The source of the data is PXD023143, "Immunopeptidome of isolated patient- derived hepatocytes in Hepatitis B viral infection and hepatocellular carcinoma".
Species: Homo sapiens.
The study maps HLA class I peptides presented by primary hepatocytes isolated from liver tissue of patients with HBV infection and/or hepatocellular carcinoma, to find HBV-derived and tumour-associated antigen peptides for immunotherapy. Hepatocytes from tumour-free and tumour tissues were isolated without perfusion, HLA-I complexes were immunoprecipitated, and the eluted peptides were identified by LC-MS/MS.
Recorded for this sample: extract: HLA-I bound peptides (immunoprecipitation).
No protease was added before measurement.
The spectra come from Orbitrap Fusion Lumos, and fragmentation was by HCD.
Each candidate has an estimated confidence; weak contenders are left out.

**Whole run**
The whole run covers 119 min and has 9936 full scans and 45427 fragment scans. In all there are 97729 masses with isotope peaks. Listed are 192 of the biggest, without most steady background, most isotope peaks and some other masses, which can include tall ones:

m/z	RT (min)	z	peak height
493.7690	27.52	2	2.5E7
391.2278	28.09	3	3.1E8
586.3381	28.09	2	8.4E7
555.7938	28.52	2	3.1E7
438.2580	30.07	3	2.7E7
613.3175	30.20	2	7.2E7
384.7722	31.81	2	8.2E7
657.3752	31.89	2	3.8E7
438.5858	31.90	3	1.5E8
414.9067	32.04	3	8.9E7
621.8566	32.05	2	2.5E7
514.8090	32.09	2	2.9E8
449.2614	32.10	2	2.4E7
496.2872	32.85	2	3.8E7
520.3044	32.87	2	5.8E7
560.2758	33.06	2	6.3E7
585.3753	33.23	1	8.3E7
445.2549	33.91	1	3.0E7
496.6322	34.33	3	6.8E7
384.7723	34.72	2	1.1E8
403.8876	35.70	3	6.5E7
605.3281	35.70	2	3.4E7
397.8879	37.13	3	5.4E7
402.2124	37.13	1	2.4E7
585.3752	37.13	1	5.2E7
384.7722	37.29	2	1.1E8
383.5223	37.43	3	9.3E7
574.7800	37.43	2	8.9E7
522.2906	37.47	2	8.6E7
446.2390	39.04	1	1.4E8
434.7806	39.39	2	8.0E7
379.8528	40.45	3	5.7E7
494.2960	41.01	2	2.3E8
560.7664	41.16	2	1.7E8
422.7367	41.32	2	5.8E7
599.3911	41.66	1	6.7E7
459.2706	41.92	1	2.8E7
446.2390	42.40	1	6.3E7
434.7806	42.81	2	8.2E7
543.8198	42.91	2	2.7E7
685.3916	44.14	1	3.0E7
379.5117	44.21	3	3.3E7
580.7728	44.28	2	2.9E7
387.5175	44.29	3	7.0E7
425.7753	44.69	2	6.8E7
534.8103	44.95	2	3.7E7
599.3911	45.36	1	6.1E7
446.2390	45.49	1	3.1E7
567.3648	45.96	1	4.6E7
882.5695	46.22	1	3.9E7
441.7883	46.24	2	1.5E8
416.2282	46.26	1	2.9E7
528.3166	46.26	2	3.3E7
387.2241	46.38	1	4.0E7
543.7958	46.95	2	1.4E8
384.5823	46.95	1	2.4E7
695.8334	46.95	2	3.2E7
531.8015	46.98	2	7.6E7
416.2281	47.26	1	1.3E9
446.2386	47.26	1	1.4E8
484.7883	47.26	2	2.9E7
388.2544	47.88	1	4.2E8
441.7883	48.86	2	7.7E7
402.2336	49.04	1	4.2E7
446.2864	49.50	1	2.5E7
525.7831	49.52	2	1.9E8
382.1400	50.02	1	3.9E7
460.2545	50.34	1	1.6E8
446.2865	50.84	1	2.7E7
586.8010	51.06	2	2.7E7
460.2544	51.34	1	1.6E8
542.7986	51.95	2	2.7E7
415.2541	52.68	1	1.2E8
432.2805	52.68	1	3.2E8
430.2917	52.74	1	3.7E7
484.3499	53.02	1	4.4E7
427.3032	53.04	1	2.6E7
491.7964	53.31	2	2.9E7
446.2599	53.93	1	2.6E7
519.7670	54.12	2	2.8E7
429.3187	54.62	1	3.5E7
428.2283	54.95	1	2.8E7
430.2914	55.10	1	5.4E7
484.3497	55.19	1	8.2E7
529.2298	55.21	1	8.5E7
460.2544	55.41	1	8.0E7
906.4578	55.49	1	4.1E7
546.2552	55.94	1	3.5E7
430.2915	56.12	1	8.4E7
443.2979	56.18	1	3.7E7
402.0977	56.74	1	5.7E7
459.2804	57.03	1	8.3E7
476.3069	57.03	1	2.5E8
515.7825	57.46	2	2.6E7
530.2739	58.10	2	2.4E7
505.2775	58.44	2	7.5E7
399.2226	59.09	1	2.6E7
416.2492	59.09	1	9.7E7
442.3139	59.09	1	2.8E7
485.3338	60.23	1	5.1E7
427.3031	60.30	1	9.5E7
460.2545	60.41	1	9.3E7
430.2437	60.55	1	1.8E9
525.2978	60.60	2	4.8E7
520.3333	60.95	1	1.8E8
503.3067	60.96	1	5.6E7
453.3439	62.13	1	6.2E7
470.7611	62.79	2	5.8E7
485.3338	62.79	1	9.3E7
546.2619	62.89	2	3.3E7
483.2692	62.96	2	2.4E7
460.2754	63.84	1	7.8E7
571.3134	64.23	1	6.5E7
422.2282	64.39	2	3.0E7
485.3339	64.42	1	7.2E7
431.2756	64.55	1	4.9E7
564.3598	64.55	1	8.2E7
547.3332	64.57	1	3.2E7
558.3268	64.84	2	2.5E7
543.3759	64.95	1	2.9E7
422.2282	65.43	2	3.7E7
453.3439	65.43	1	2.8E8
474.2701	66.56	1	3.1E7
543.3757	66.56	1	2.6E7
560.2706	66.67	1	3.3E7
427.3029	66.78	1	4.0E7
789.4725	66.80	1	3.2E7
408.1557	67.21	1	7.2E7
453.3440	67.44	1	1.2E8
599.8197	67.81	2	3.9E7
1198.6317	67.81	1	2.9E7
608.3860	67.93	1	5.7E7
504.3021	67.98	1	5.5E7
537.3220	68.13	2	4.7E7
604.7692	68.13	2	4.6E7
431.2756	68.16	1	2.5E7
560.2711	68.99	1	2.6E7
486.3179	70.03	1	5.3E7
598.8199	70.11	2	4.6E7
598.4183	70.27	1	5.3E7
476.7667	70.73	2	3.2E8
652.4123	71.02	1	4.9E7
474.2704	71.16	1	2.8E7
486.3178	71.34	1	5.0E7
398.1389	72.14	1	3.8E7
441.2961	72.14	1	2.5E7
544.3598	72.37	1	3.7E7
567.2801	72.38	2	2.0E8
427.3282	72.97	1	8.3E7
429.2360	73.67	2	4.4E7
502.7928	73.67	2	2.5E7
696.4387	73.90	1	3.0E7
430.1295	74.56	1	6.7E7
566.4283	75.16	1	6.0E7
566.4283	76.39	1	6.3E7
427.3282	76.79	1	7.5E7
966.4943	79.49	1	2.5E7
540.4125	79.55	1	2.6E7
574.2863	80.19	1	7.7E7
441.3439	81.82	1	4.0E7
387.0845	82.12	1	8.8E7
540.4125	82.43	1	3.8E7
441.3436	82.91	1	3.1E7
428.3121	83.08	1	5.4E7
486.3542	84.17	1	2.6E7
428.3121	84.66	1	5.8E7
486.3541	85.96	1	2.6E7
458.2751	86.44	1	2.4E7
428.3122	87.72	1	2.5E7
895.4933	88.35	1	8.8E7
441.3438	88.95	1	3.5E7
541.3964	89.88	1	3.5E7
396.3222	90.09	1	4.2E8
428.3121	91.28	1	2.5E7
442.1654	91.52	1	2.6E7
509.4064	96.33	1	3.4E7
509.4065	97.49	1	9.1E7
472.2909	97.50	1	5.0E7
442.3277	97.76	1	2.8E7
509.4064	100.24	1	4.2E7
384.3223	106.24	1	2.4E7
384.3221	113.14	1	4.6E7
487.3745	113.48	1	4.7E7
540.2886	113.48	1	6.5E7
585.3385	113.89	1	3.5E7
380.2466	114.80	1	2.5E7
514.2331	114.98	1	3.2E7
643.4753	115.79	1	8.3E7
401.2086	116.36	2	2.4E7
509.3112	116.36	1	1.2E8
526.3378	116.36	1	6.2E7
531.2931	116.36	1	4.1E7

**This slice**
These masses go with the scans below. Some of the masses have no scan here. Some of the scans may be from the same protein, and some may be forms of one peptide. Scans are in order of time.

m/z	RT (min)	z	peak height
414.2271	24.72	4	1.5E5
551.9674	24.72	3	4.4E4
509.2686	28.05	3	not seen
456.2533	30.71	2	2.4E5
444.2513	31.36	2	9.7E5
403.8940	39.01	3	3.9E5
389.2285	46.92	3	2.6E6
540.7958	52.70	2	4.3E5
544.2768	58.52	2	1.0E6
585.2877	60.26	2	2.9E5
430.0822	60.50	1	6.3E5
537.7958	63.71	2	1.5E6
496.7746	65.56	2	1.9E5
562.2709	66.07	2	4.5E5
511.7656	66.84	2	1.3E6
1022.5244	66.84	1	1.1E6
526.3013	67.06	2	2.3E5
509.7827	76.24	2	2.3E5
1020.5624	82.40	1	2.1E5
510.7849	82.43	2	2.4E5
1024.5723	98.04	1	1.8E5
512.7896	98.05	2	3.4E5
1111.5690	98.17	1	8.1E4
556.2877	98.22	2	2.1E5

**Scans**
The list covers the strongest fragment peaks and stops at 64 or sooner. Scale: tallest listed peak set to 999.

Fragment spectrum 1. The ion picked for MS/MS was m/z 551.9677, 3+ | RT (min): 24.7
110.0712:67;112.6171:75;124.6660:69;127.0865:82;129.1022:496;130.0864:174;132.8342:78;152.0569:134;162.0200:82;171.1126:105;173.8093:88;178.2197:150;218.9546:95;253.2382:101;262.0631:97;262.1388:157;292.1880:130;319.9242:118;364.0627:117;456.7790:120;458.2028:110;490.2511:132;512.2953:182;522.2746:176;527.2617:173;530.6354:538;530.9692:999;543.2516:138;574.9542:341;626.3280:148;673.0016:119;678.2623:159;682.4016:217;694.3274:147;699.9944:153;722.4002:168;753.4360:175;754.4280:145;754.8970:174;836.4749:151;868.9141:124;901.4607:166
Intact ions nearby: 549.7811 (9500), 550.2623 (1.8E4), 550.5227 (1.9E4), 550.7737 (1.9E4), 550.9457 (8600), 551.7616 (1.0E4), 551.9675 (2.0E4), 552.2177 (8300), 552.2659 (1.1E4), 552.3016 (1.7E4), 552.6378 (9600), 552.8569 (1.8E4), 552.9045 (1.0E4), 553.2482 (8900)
ID: GARNIVAAM[Oxidation]KAHGVDK, 0.90
Source protein: Flavin reductase (NADPH) (BLVRB, P30043)
Peak annotations: 530.9692 = prec-CH4SO+++ M+1, 530.6354 = prec-CH4SO+++, 129.1022 = y1-H2O+, 682.4016 = b7+, 512.2953 = b5+, 522.2746 = y10++, 753.4360 = b8+, 754.8970 = y14-NH3++, 130.0864 = y1-NH3+, 901.4607 = y8+, 262.1388 = y2+, 836.4749 = b9-CH4SO+, 626.3280 = y6+, 754.4280 = y7+, 110.0712 = imm H

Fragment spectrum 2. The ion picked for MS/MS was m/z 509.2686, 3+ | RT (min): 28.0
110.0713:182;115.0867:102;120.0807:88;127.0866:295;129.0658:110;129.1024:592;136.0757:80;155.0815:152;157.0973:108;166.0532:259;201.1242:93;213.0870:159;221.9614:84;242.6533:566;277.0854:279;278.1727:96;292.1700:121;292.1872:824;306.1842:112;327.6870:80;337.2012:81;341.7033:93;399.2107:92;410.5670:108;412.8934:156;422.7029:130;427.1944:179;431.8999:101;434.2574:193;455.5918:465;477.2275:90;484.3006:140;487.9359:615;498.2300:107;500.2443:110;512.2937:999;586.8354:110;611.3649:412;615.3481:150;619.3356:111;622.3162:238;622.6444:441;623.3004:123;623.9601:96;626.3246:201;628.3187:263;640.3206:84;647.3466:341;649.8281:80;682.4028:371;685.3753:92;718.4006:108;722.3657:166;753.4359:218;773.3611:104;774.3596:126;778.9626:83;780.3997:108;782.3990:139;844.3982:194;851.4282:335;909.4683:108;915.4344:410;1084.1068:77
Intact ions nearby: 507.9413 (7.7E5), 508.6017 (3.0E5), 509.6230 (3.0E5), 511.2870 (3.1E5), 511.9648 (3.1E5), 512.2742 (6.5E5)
Compared with scan 1, this peptide measures about 128.10 Da lighter. Recurring here: that scan's b5+, b7+ and b8+. Moved by the same mass: that scan's y6+ to 498.2300 (y5+ here), y7+ to 626.3246 (y6+ here), y8+ to 773.3611 (y7+ here).
ID: GARNIVAAM[Oxidation]KAHGVD, 0.99
Source protein: Flavin reductase (NADPH) (BLVRB, P30043)
Peak annotations: 512.2937 = b5+, 487.9359 = prec-CH4SO+++, 611.3649 = b6+, 915.4344 = y9+, 682.4028 = b7+, 647.3466 = b13++, 753.4359 = b8+, 626.3246 = y6+, 844.3982 = y8+, 110.0713 = imm H, 427.1944 = y4+, 484.3006 = a5+, 422.7029 = y8++, 306.1842 = b6++, 129.0658 = b2+, 780.3997 = y8-CH4SO+, 498.2300 = y5+, 773.3611 = y7+, 341.7033 = b7++, 399.2107 = b4+, 337.2012 = internal KAH

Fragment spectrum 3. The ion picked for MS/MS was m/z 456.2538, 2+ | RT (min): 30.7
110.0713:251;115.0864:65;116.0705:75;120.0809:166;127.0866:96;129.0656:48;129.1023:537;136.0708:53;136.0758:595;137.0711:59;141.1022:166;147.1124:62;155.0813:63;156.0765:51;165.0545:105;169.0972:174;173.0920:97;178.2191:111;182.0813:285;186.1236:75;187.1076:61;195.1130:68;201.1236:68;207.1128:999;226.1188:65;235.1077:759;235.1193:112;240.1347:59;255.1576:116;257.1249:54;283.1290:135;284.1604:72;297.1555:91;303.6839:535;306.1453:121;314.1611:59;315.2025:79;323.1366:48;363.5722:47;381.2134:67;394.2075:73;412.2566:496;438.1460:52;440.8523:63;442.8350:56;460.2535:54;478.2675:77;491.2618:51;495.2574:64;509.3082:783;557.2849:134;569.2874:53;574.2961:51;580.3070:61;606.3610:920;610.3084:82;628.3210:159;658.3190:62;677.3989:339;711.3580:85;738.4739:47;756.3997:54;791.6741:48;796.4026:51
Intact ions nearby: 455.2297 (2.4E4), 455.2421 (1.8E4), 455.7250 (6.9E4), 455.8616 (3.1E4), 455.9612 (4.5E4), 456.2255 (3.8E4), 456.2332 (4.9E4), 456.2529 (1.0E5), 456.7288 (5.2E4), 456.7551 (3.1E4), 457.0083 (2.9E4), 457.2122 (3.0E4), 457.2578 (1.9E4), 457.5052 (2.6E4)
ID: AYAPPPPAK, 0.99
Source protein: DNA (cytosine-5)-methyltransferase 3A (DNMT3A, Q9Y6K1)
Peak annotations: 207.1128 = a2+, 606.3610 = y6+, 509.3082 = y5+, 235.1077 = b2+, 136.0758 = imm Y, 129.1023 = y1-H2O+, 303.6839 = y6++, 412.2566 = y4+, 677.3989 = y7+, 169.0972 = internal AP, 141.1022 = internal AP-CO, 306.1453 = b3+, 255.1576 = y5++, 315.2025 = y3+, 201.1236 = y2-NH3+, 195.1130 = internal PP, 147.1124 = y1+, 460.2535 = internal PPPPA

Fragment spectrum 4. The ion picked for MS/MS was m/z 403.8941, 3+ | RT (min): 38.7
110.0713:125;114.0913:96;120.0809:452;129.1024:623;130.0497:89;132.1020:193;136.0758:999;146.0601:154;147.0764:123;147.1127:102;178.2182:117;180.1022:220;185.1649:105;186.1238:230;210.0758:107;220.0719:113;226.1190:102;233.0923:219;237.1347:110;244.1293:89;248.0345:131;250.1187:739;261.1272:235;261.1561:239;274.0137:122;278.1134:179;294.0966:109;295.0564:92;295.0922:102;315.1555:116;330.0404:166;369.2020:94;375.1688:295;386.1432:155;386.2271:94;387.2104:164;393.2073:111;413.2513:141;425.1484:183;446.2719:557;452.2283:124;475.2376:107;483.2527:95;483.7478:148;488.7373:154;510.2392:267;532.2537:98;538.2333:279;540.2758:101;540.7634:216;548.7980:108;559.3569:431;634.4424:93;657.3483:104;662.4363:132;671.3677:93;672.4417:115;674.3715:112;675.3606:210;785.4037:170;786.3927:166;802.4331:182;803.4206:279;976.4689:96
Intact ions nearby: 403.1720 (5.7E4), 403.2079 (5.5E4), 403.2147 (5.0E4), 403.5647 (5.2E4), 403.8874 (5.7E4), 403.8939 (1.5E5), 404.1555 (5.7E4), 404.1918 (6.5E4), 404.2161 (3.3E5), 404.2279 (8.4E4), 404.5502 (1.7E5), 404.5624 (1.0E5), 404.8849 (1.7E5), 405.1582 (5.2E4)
ID: IM[Oxidation]NYIIGKNK, 0.99
Source protein: PAT complex subunit CCDC47 (CCDC47, Q96A33)
Peak annotations: 136.0758 = imm Y, 129.1024 = y1-H2O+, 446.2719 = y4+, 559.3569 = y5+, 375.1688 = b3+, 803.4206 = b7-H2O+, 538.2333 = b4+, 510.2392 = a4+, 261.1561 = y2+, 261.1272 = b2+, 425.1484 = internal M[Oxidation]NY, 413.2513 = internal IGKN, 672.4417 = y6+, 548.7980 = y9++, 147.1127 = y1+, 244.1293 = y2-NH3+

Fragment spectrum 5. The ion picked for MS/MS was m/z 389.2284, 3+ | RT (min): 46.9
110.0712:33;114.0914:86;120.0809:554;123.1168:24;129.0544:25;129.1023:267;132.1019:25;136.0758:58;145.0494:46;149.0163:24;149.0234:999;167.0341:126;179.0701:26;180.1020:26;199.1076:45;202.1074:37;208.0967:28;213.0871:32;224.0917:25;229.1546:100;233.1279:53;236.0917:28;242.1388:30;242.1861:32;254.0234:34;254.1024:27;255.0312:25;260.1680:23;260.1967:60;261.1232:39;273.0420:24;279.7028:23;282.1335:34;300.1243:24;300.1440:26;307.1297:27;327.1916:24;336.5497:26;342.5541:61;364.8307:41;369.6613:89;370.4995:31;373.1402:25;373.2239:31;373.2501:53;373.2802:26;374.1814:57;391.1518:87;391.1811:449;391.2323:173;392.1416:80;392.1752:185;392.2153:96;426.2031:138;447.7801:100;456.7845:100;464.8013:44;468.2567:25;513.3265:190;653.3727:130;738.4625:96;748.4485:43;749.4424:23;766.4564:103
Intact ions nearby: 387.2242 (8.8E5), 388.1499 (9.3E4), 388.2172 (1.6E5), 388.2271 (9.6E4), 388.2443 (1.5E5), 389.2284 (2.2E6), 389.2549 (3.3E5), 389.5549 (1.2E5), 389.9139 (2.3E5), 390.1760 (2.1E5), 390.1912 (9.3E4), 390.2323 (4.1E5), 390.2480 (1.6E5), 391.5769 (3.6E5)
ID: unassigned

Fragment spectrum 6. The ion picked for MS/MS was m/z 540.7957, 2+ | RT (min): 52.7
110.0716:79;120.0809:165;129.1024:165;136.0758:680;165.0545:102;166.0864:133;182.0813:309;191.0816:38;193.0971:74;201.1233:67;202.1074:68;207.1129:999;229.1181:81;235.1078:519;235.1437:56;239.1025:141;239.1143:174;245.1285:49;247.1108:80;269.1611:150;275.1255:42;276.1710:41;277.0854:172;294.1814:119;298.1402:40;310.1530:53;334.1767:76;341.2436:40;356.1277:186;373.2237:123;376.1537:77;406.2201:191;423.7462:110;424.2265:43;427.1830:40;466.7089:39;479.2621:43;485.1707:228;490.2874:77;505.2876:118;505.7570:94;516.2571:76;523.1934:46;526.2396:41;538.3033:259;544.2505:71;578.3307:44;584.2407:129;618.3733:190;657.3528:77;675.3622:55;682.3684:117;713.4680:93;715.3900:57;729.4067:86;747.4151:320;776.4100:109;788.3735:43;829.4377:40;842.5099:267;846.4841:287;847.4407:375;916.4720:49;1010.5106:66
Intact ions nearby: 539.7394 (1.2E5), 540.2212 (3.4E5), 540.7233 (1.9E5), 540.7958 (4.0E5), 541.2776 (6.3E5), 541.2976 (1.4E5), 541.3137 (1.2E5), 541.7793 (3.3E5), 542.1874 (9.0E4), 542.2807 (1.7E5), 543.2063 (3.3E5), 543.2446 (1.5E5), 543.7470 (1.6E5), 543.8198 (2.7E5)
ID: AYVELVHHI, 0.99
Source protein: Mitochondrial tRNA methylthiotransferase CDK5RAP1 (CDK5RAP1, Q96SZ6)
Peak annotations: 207.1129 = a2+, 136.0758 = imm Y, 235.1078 = b2+, 747.4151 = y6+, 846.4841 = y7+, 406.2201 = y3+, 618.3733 = y5+, 269.1611 = y2+, 505.2876 = y4+, 423.7462 = y7++, 729.4067 = y6-H2O+, 229.1181 = internal VE, 110.0716 = imm H, 334.1767 = b3+, 201.1233 = internal VE-CO, 479.2621 = internal ELVH, 275.1255 = internal HH
Likely co-fragmented peptide: AYATHPFKF (2+, m/z 541.28): 166.0864 = y1+, 294.1814 = y2+, 538.3033 = y4+, 544.2505 = b5+, 675.3622 = y5+, 776.4100 = y6+, 788.3735 = b7+, 916.4720 = b8+, 1010.5106 = y8+

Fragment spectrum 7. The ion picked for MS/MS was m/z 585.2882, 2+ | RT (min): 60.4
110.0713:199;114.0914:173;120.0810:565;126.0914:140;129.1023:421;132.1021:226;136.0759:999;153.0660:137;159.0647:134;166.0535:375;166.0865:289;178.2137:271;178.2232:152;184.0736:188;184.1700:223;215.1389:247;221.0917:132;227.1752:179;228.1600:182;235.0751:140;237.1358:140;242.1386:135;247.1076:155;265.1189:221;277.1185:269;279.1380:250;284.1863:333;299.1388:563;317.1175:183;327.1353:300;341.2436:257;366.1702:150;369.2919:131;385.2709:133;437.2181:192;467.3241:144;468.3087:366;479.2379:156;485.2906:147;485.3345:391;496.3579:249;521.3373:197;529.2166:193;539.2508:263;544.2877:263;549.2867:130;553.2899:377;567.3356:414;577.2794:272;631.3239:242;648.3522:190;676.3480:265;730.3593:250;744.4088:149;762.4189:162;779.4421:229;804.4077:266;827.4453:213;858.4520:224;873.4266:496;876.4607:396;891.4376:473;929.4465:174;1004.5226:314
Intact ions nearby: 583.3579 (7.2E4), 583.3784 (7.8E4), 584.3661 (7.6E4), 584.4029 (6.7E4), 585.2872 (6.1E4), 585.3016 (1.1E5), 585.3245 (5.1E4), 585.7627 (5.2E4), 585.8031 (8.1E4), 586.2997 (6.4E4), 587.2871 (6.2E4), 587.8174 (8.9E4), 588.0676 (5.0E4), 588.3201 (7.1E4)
ID: YYLHVQSM[Oxidation]L, 0.99
Source protein: Guanine nucleotide exchange protein SMCR8 (SMCR8, Q8TEV9)
Peak annotations: 136.0759 = imm Y, 299.1388 = a2+, 873.4266 = b7-H2O+, 891.4376 = b7+, 553.2899 = prec-CH4SO++, 327.1353 = b2+, 577.2794 = b4+, 804.4077 = b6+, 676.3480 = b5+, 279.1380 = y2+, 730.3593 = y6+, 215.1389 = y2-CH4SO+, 779.4421 = y7-CH4SO+, 132.1021 = y1+, 110.0713 = imm H, 437.2181 = b7-H2O++, 648.3522 = a5+, 114.0914 = y1-H2O+, 366.1702 = y3+, 549.2867 = a4+

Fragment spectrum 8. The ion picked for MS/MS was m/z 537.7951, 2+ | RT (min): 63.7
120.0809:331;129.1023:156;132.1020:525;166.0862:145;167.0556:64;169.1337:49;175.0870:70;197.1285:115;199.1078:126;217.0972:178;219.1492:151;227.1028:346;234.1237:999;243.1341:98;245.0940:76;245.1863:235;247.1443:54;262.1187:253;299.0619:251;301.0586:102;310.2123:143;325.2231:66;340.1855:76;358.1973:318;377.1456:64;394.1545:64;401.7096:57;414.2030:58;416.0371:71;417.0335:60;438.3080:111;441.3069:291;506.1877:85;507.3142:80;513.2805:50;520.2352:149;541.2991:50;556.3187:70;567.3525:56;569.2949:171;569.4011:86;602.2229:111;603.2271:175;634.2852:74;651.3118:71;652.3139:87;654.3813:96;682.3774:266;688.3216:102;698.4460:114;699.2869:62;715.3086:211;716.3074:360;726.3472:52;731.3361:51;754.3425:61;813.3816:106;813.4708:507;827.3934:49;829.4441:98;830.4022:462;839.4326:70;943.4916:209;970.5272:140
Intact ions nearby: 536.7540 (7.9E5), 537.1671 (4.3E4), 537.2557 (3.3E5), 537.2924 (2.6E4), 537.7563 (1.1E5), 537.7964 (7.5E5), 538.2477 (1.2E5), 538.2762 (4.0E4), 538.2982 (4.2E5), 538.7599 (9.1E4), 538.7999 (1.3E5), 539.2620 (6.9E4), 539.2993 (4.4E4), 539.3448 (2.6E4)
ID: NFDEKPVII, 0.99
Source protein: ABC-type organic anion transporter ABCA8 (ABCA8, O94911)
Peak annotations: 234.1237 = a2+, 132.1020 = y1+, 813.4708 = y7+, 830.4022 = b7+, 120.0809 = imm F, 441.3069 = y4+, 262.1187 = b2+, 245.1863 = y2+, 943.4916 = b8+, 310.2123 = internal PVI, 197.1285 = internal PV, 698.4460 = y6+, 438.3080 = internal KPVI, 813.3816 = b7-NH3+, 569.4011 = y5+, 506.1877 = b4+, 245.0940 = b2-NH3+, 634.2852 = b5+, 325.2231 = internal KPV, 377.1456 = b3+, 731.3361 = b6+, 169.1337 = internal PV-CO

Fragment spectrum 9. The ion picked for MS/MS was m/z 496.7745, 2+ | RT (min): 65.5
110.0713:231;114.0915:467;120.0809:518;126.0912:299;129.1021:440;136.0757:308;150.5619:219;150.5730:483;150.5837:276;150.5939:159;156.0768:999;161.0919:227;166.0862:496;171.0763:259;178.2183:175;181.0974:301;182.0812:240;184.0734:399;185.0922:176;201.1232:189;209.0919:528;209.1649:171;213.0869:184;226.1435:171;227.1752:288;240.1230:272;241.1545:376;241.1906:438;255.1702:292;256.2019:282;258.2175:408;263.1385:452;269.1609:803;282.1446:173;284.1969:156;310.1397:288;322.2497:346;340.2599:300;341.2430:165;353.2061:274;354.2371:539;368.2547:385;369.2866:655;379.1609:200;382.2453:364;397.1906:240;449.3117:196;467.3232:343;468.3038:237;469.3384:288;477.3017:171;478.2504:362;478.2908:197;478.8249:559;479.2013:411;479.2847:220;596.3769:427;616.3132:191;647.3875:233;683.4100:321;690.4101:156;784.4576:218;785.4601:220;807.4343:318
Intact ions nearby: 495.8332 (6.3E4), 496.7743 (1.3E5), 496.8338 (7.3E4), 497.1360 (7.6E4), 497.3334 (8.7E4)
ID: [Gln->pyro-Glu]-QPTSTIILH, 0.99
Source protein: Endoplasmic reticulum aminopeptidase 1 (ERAP1, Q9NZ08)
Peak annotations: 156.0768 = y1+, 269.1609 = y2+, 209.0919 = b2+, 596.3769 = y5+, 382.2453 = y3+, 683.4100 = y6+, 181.0974 = a2+, 340.2599 = internal IIL, 310.1397 = b3+, 110.0713 = imm H, 785.4601 = y7+ M+1, 784.4576 = y7+, 379.1609 = b4-H2O+, 282.1446 = a3+

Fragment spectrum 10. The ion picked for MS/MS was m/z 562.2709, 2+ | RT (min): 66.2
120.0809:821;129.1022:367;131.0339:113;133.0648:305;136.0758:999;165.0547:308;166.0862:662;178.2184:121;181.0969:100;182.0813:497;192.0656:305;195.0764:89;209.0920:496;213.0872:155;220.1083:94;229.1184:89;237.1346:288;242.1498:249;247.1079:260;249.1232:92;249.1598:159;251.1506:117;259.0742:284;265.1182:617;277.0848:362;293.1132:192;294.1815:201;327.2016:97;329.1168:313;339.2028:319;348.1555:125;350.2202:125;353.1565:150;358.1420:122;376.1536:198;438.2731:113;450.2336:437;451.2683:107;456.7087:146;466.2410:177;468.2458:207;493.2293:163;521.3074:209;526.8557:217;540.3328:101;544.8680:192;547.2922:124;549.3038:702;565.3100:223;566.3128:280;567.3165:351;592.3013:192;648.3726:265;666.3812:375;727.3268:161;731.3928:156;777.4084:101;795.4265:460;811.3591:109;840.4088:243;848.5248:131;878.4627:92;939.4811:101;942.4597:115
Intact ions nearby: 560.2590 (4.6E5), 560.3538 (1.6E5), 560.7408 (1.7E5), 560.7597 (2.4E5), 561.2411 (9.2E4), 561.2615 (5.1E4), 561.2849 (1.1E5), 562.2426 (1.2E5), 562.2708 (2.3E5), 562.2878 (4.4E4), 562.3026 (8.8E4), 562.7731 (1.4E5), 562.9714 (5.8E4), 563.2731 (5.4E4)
ID: EPLQVVEM[Oxidation]Y, 0.99
Source protein: Transmembrane protein 131 (TMEM131, Q92545)
Peak annotations: 136.0758 = imm Y, 549.3038 = b5-H2O+, 265.1182 = y2-CH4SO+, 182.0813 = y1+, 209.0920 = b2-H2O+, 795.4265 = b7+, 450.2336 = b4-H2O+, 666.3812 = b6+, 567.3165 = b5+, 339.2028 = internal PLQ, 329.1168 = y2+, 648.3726 = b6-H2O+, 468.2458 = b4+, 376.1536 = internal VEM[Oxidation], 592.3013 = y5-CH4SO+, 493.2293 = y4-CH4SO+, 358.1420 = internal VEM[Oxidation]-H2O, 942.4597 = b8+, 438.2731 = internal PLQV, 777.4084 = b7-H2O+, 327.2016 = internal QVV, 878.4627 = b8-CH4SO+

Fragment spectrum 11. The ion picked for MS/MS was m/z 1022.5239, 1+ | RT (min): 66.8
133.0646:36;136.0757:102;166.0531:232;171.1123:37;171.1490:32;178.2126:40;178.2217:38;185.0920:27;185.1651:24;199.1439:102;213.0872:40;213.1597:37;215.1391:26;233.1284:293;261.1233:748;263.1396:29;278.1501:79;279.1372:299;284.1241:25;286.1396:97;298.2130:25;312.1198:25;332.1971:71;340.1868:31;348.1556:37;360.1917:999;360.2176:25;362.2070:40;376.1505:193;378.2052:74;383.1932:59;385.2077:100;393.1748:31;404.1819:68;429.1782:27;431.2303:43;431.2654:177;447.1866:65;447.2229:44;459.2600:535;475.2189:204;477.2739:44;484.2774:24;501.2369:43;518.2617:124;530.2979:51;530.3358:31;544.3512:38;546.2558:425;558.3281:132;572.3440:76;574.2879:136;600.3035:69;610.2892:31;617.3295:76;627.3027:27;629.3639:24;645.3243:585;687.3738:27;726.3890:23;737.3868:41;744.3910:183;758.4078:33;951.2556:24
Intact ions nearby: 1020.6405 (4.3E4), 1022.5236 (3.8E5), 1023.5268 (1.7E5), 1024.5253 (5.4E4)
ID: VADPYVVIM[Oxidation], 0.99
Source protein: Cleavage and polyadenylation specificity factor subunit 1 (CPSF1, Q10570)
Peak annotations: 360.1917 = internal PYV, 645.3243 = b6+, 459.2600 = y4-H2O+, 546.2558 = b5+, 279.1372 = y2+, 166.0531 = y1+, 475.2189 = internal DPYV, 376.1505 = internal DPY, 744.3910 = b7+, 518.2617 = a5+, 136.0757 = imm Y, 286.1396 = b3+, 617.3295 = a6+, 572.3440 = internal PYVVI, 378.2052 = y3+, 447.1866 = internal ADPY, 383.1932 = b4+, 477.2739 = y4+, 737.3868 = y6+, 362.2070 = internal YVV, 171.1123 = b2+, 215.1391 = y2-CH4SO+, 284.1241 = internal ADP, 726.3890 = b7-H2O+

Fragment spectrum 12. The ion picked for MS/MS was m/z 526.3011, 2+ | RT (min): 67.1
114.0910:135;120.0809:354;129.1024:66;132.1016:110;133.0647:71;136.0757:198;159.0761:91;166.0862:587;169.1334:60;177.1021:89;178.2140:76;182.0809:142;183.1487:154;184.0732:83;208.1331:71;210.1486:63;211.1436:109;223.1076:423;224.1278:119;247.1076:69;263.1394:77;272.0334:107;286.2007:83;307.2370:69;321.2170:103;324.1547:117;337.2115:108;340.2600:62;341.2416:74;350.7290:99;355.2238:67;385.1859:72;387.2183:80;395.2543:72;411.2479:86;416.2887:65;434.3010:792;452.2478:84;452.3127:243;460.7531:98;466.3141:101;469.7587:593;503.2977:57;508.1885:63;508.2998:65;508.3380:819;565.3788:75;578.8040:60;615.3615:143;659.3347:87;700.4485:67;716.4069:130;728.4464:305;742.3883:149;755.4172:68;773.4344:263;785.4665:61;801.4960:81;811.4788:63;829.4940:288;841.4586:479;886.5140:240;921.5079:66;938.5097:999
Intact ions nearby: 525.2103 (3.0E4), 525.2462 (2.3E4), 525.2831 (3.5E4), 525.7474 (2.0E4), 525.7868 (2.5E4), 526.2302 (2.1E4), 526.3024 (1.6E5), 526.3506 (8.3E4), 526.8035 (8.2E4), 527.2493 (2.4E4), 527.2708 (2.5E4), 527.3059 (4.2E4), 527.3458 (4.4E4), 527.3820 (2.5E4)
ID: LPVRVYTGF, 0.99
Source protein: Transmembrane protein 131 (TMEM131, Q92545)
Peak annotations: 938.5097 = y8+, 469.7587 = y8++, 166.0862 = y1+, 841.4586 = y7+, 223.1076 = y2+, 120.0809 = imm F, 728.4464 = b6+, 829.4940 = b7+, 886.5140 = b8+, 136.0757 = imm Y, 183.1487 = a2+, 742.3883 = y6+, 615.3615 = internal PVRVY, 716.4069 = internal PVRVYT, 324.1547 = y3+, 211.1436 = b2+, 466.3141 = b4+, 460.7531 = y8-H2O++, 159.0761 = internal TG, 801.4960 = a7+, 263.1394 = internal VY, 565.3788 = b5+, 700.4485 = a6+, 811.4788 = b7-H2O+

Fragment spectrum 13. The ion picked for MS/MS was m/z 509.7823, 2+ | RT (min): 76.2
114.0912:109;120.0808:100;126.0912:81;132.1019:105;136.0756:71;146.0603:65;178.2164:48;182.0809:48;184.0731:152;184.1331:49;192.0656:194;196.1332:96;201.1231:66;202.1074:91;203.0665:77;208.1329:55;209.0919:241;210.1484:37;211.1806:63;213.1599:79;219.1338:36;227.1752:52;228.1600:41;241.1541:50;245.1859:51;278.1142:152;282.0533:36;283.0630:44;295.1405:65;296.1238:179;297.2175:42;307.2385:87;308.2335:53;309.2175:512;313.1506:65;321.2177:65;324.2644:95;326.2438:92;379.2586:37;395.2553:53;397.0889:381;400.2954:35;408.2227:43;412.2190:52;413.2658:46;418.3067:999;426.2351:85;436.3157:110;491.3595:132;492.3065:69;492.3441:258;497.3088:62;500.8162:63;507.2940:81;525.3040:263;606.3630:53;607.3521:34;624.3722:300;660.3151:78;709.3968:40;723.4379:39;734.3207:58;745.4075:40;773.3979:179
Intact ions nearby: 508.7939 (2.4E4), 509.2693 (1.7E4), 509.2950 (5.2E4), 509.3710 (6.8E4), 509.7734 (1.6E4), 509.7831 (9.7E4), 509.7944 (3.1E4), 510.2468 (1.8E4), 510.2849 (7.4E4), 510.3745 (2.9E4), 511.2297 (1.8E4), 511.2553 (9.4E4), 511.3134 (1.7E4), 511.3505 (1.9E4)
ID: LPEGKVVNY, 0.50
Source protein: E3 ubiquitin-protein ligase SHPRH (SHPRH, Q149N8), if the peptide is right
Peak annotations: 624.3722 = b6+, 525.3040 = b5+, 296.1238 = y2+, 278.1142 = y2-H2O+, 507.2940 = b5-H2O+, 136.0756 = imm Y, 497.3088 = a5+, 606.3630 = b6-H2O+, 182.0809 = y1+, 723.4379 = b7+, 607.3521 = b6-NH3+

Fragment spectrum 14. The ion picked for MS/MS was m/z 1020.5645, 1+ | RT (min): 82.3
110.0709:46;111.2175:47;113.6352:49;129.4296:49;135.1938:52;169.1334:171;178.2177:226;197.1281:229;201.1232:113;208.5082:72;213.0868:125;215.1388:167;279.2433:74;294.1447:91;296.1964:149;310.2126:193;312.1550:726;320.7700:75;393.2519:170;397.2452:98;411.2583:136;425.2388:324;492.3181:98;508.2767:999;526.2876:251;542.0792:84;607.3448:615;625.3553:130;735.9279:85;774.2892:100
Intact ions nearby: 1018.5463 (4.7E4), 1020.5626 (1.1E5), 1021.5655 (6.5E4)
ID: DPVLTVITY, 0.99
Source protein: Adhesion G protein-coupled receptor E2 (ADGRE2, Q9UHX3) (or a close relative)
Peak annotations: 508.2767 = b5-H2O+, 312.1550 = b3+, 607.3448 = b6-H2O+, 425.2388 = b4+, 526.2876 = b5+, 197.1281 = internal PV, 310.2126 = internal PVL, 169.1334 = internal PV-CO, 215.1388 = internal LT, 411.2583 = internal PVLT, 625.3553 = b6+, 213.0868 = b2+, 201.1232 = internal TV, 397.2452 = a4+

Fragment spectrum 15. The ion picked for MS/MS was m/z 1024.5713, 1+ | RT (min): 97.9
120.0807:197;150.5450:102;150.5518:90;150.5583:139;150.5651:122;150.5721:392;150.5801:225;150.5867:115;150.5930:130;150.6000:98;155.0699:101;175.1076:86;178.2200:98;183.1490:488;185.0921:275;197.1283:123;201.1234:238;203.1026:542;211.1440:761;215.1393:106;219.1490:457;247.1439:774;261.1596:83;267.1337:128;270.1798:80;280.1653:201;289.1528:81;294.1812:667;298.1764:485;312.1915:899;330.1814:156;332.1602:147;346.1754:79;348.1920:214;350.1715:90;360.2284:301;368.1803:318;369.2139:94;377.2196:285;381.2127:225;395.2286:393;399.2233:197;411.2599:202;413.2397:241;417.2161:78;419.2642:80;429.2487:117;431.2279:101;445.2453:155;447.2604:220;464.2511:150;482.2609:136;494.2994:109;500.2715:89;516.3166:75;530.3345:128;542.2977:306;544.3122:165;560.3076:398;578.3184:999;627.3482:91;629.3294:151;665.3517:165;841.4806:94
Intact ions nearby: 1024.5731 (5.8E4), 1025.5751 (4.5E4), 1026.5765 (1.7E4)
ID: VFLSPLTTF, 0.99
Source protein: 2'-5'-oligoadenylate synthase 1 (OAS1, P00973)
Peak annotations: 578.3184 = y5+, 312.1915 = internal PLT, 247.1439 = b2+, 294.1812 = internal PLT-H2O, 298.1764 = internal LSP, 219.1490 = a2+, 560.3076 = y5-H2O+, 368.1803 = y3+, 360.2284 = b3+, 413.2397 = internal PLTT, 447.2604 = b4+, 348.1920 = internal FLS, 411.2599 = internal LSPL, 280.1653 = internal LSP-H2O, 399.2233 = internal SPLT, 120.0807 = imm F, 544.3122 = b5+, 665.3517 = y6+, 330.1814 = internal FLS-H2O, 445.2453 = internal FLSP, 267.1337 = y2+, 429.2487 = b4-H2O+, 841.4806 = b8-H2O+, 350.1715 = y3-H2O+, 419.2642 = a4+, 516.3166 = a5+

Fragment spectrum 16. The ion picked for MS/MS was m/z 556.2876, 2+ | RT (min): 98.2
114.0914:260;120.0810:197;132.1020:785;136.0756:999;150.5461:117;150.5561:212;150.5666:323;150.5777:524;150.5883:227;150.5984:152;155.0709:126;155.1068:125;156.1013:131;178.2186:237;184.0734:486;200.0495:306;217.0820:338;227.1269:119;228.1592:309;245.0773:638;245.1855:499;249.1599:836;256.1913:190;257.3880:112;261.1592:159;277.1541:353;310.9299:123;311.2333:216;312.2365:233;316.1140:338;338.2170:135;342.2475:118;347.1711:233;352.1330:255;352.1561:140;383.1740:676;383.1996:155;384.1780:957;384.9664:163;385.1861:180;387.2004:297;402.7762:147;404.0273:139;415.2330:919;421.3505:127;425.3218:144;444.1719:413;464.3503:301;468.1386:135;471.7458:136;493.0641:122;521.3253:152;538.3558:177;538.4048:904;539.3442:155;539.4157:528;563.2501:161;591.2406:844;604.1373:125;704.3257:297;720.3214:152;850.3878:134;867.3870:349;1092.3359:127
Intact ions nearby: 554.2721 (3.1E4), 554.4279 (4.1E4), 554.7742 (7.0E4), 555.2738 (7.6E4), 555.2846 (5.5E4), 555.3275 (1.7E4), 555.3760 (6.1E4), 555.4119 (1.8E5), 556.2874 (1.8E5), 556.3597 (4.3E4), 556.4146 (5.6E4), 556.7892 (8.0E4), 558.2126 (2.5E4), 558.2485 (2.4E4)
ID: DEAQFIYIL, 0.99
Source protein: Annexin A6 (ANXA6, P08133)
Peak annotations: 136.0756 = imm Y, 591.2406 = b5+, 132.1020 = y1+, 245.0773 = b2+, 245.1855 = y2+, 444.1719 = b4+, 867.3870 = b7+, 217.0820 = a2+, 316.1140 = b3+, 704.3257 = b6+, 114.0914 = y1-H2O+, 347.1711 = internal AQF, 120.0810 = imm F, 563.2501 = a5+

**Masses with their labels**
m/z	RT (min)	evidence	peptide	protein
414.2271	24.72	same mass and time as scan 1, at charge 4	GARNIVAAM[Oxidation]KAHGVDK	BLVRB
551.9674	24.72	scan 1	GARNIVAAM[Oxidation]KAHGVDK	BLVRB
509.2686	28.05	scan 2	GARNIVAAM[Oxidation]KAHGVD	BLVRB
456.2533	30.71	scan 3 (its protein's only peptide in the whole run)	AYAPPPPAK	DNMT3A (rests on one peptide)
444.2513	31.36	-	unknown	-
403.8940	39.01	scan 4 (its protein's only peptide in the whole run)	IM[Oxidation]NYIIGKNK	CCDC47 (rests on one peptide)
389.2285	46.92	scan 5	unknown	-
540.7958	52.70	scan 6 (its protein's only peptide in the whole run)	AYVELVHHI	CDK5RAP1 (rests on one peptide)
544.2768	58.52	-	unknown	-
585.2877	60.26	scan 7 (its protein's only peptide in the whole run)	YYLHVQSM[Oxidation]L	SMCR8 (rests on one peptide)
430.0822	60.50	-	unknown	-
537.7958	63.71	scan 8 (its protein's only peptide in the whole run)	NFDEKPVII	ABCA8 (rests on one peptide)
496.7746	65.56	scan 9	[Gln->pyro-Glu]-QPTSTIILH	ERAP1
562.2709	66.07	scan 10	EPLQVVEM[Oxidation]Y	TMEM131
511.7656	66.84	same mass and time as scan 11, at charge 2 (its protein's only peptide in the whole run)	VADPYVVIM[Oxidation]	CPSF1 (rests on one peptide)
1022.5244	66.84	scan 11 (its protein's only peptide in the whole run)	VADPYVVIM[Oxidation]	CPSF1 (rests on one peptide)
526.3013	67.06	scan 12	LPVRVYTGF	TMEM131
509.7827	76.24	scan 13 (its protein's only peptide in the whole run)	LPEGKVVNY (uncertain)	SHPRH, if the peptide is right (rests on one peptide)
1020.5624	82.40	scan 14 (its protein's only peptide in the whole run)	DPVLTVITY	ADGRE2 (or a close relative) (rests on one peptide)
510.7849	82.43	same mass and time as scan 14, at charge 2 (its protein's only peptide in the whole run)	DPVLTVITY	ADGRE2 (or a close relative) (rests on one peptide)
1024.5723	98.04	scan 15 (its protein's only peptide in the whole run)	VFLSPLTTF	OAS1 (rests on one peptide)
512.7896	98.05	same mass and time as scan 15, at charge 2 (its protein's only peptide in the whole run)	VFLSPLTTF	OAS1 (rests on one peptide)
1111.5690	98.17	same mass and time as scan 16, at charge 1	DEAQFIYIL	ANXA6
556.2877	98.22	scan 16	DEAQFIYIL	ANXA6

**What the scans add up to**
- Scans 1 and 2: 2 peptides of Flavin reductase (NADPH) (BLVRB, P30043). These scans cover residues 90-105 of its 206 residues.
- Scans 10 and 12: 2 peptides of Transmembrane protein 131 (TMEM131, Q92545). These scans cover residues 238-246 and 529-537 of its 1883 residues.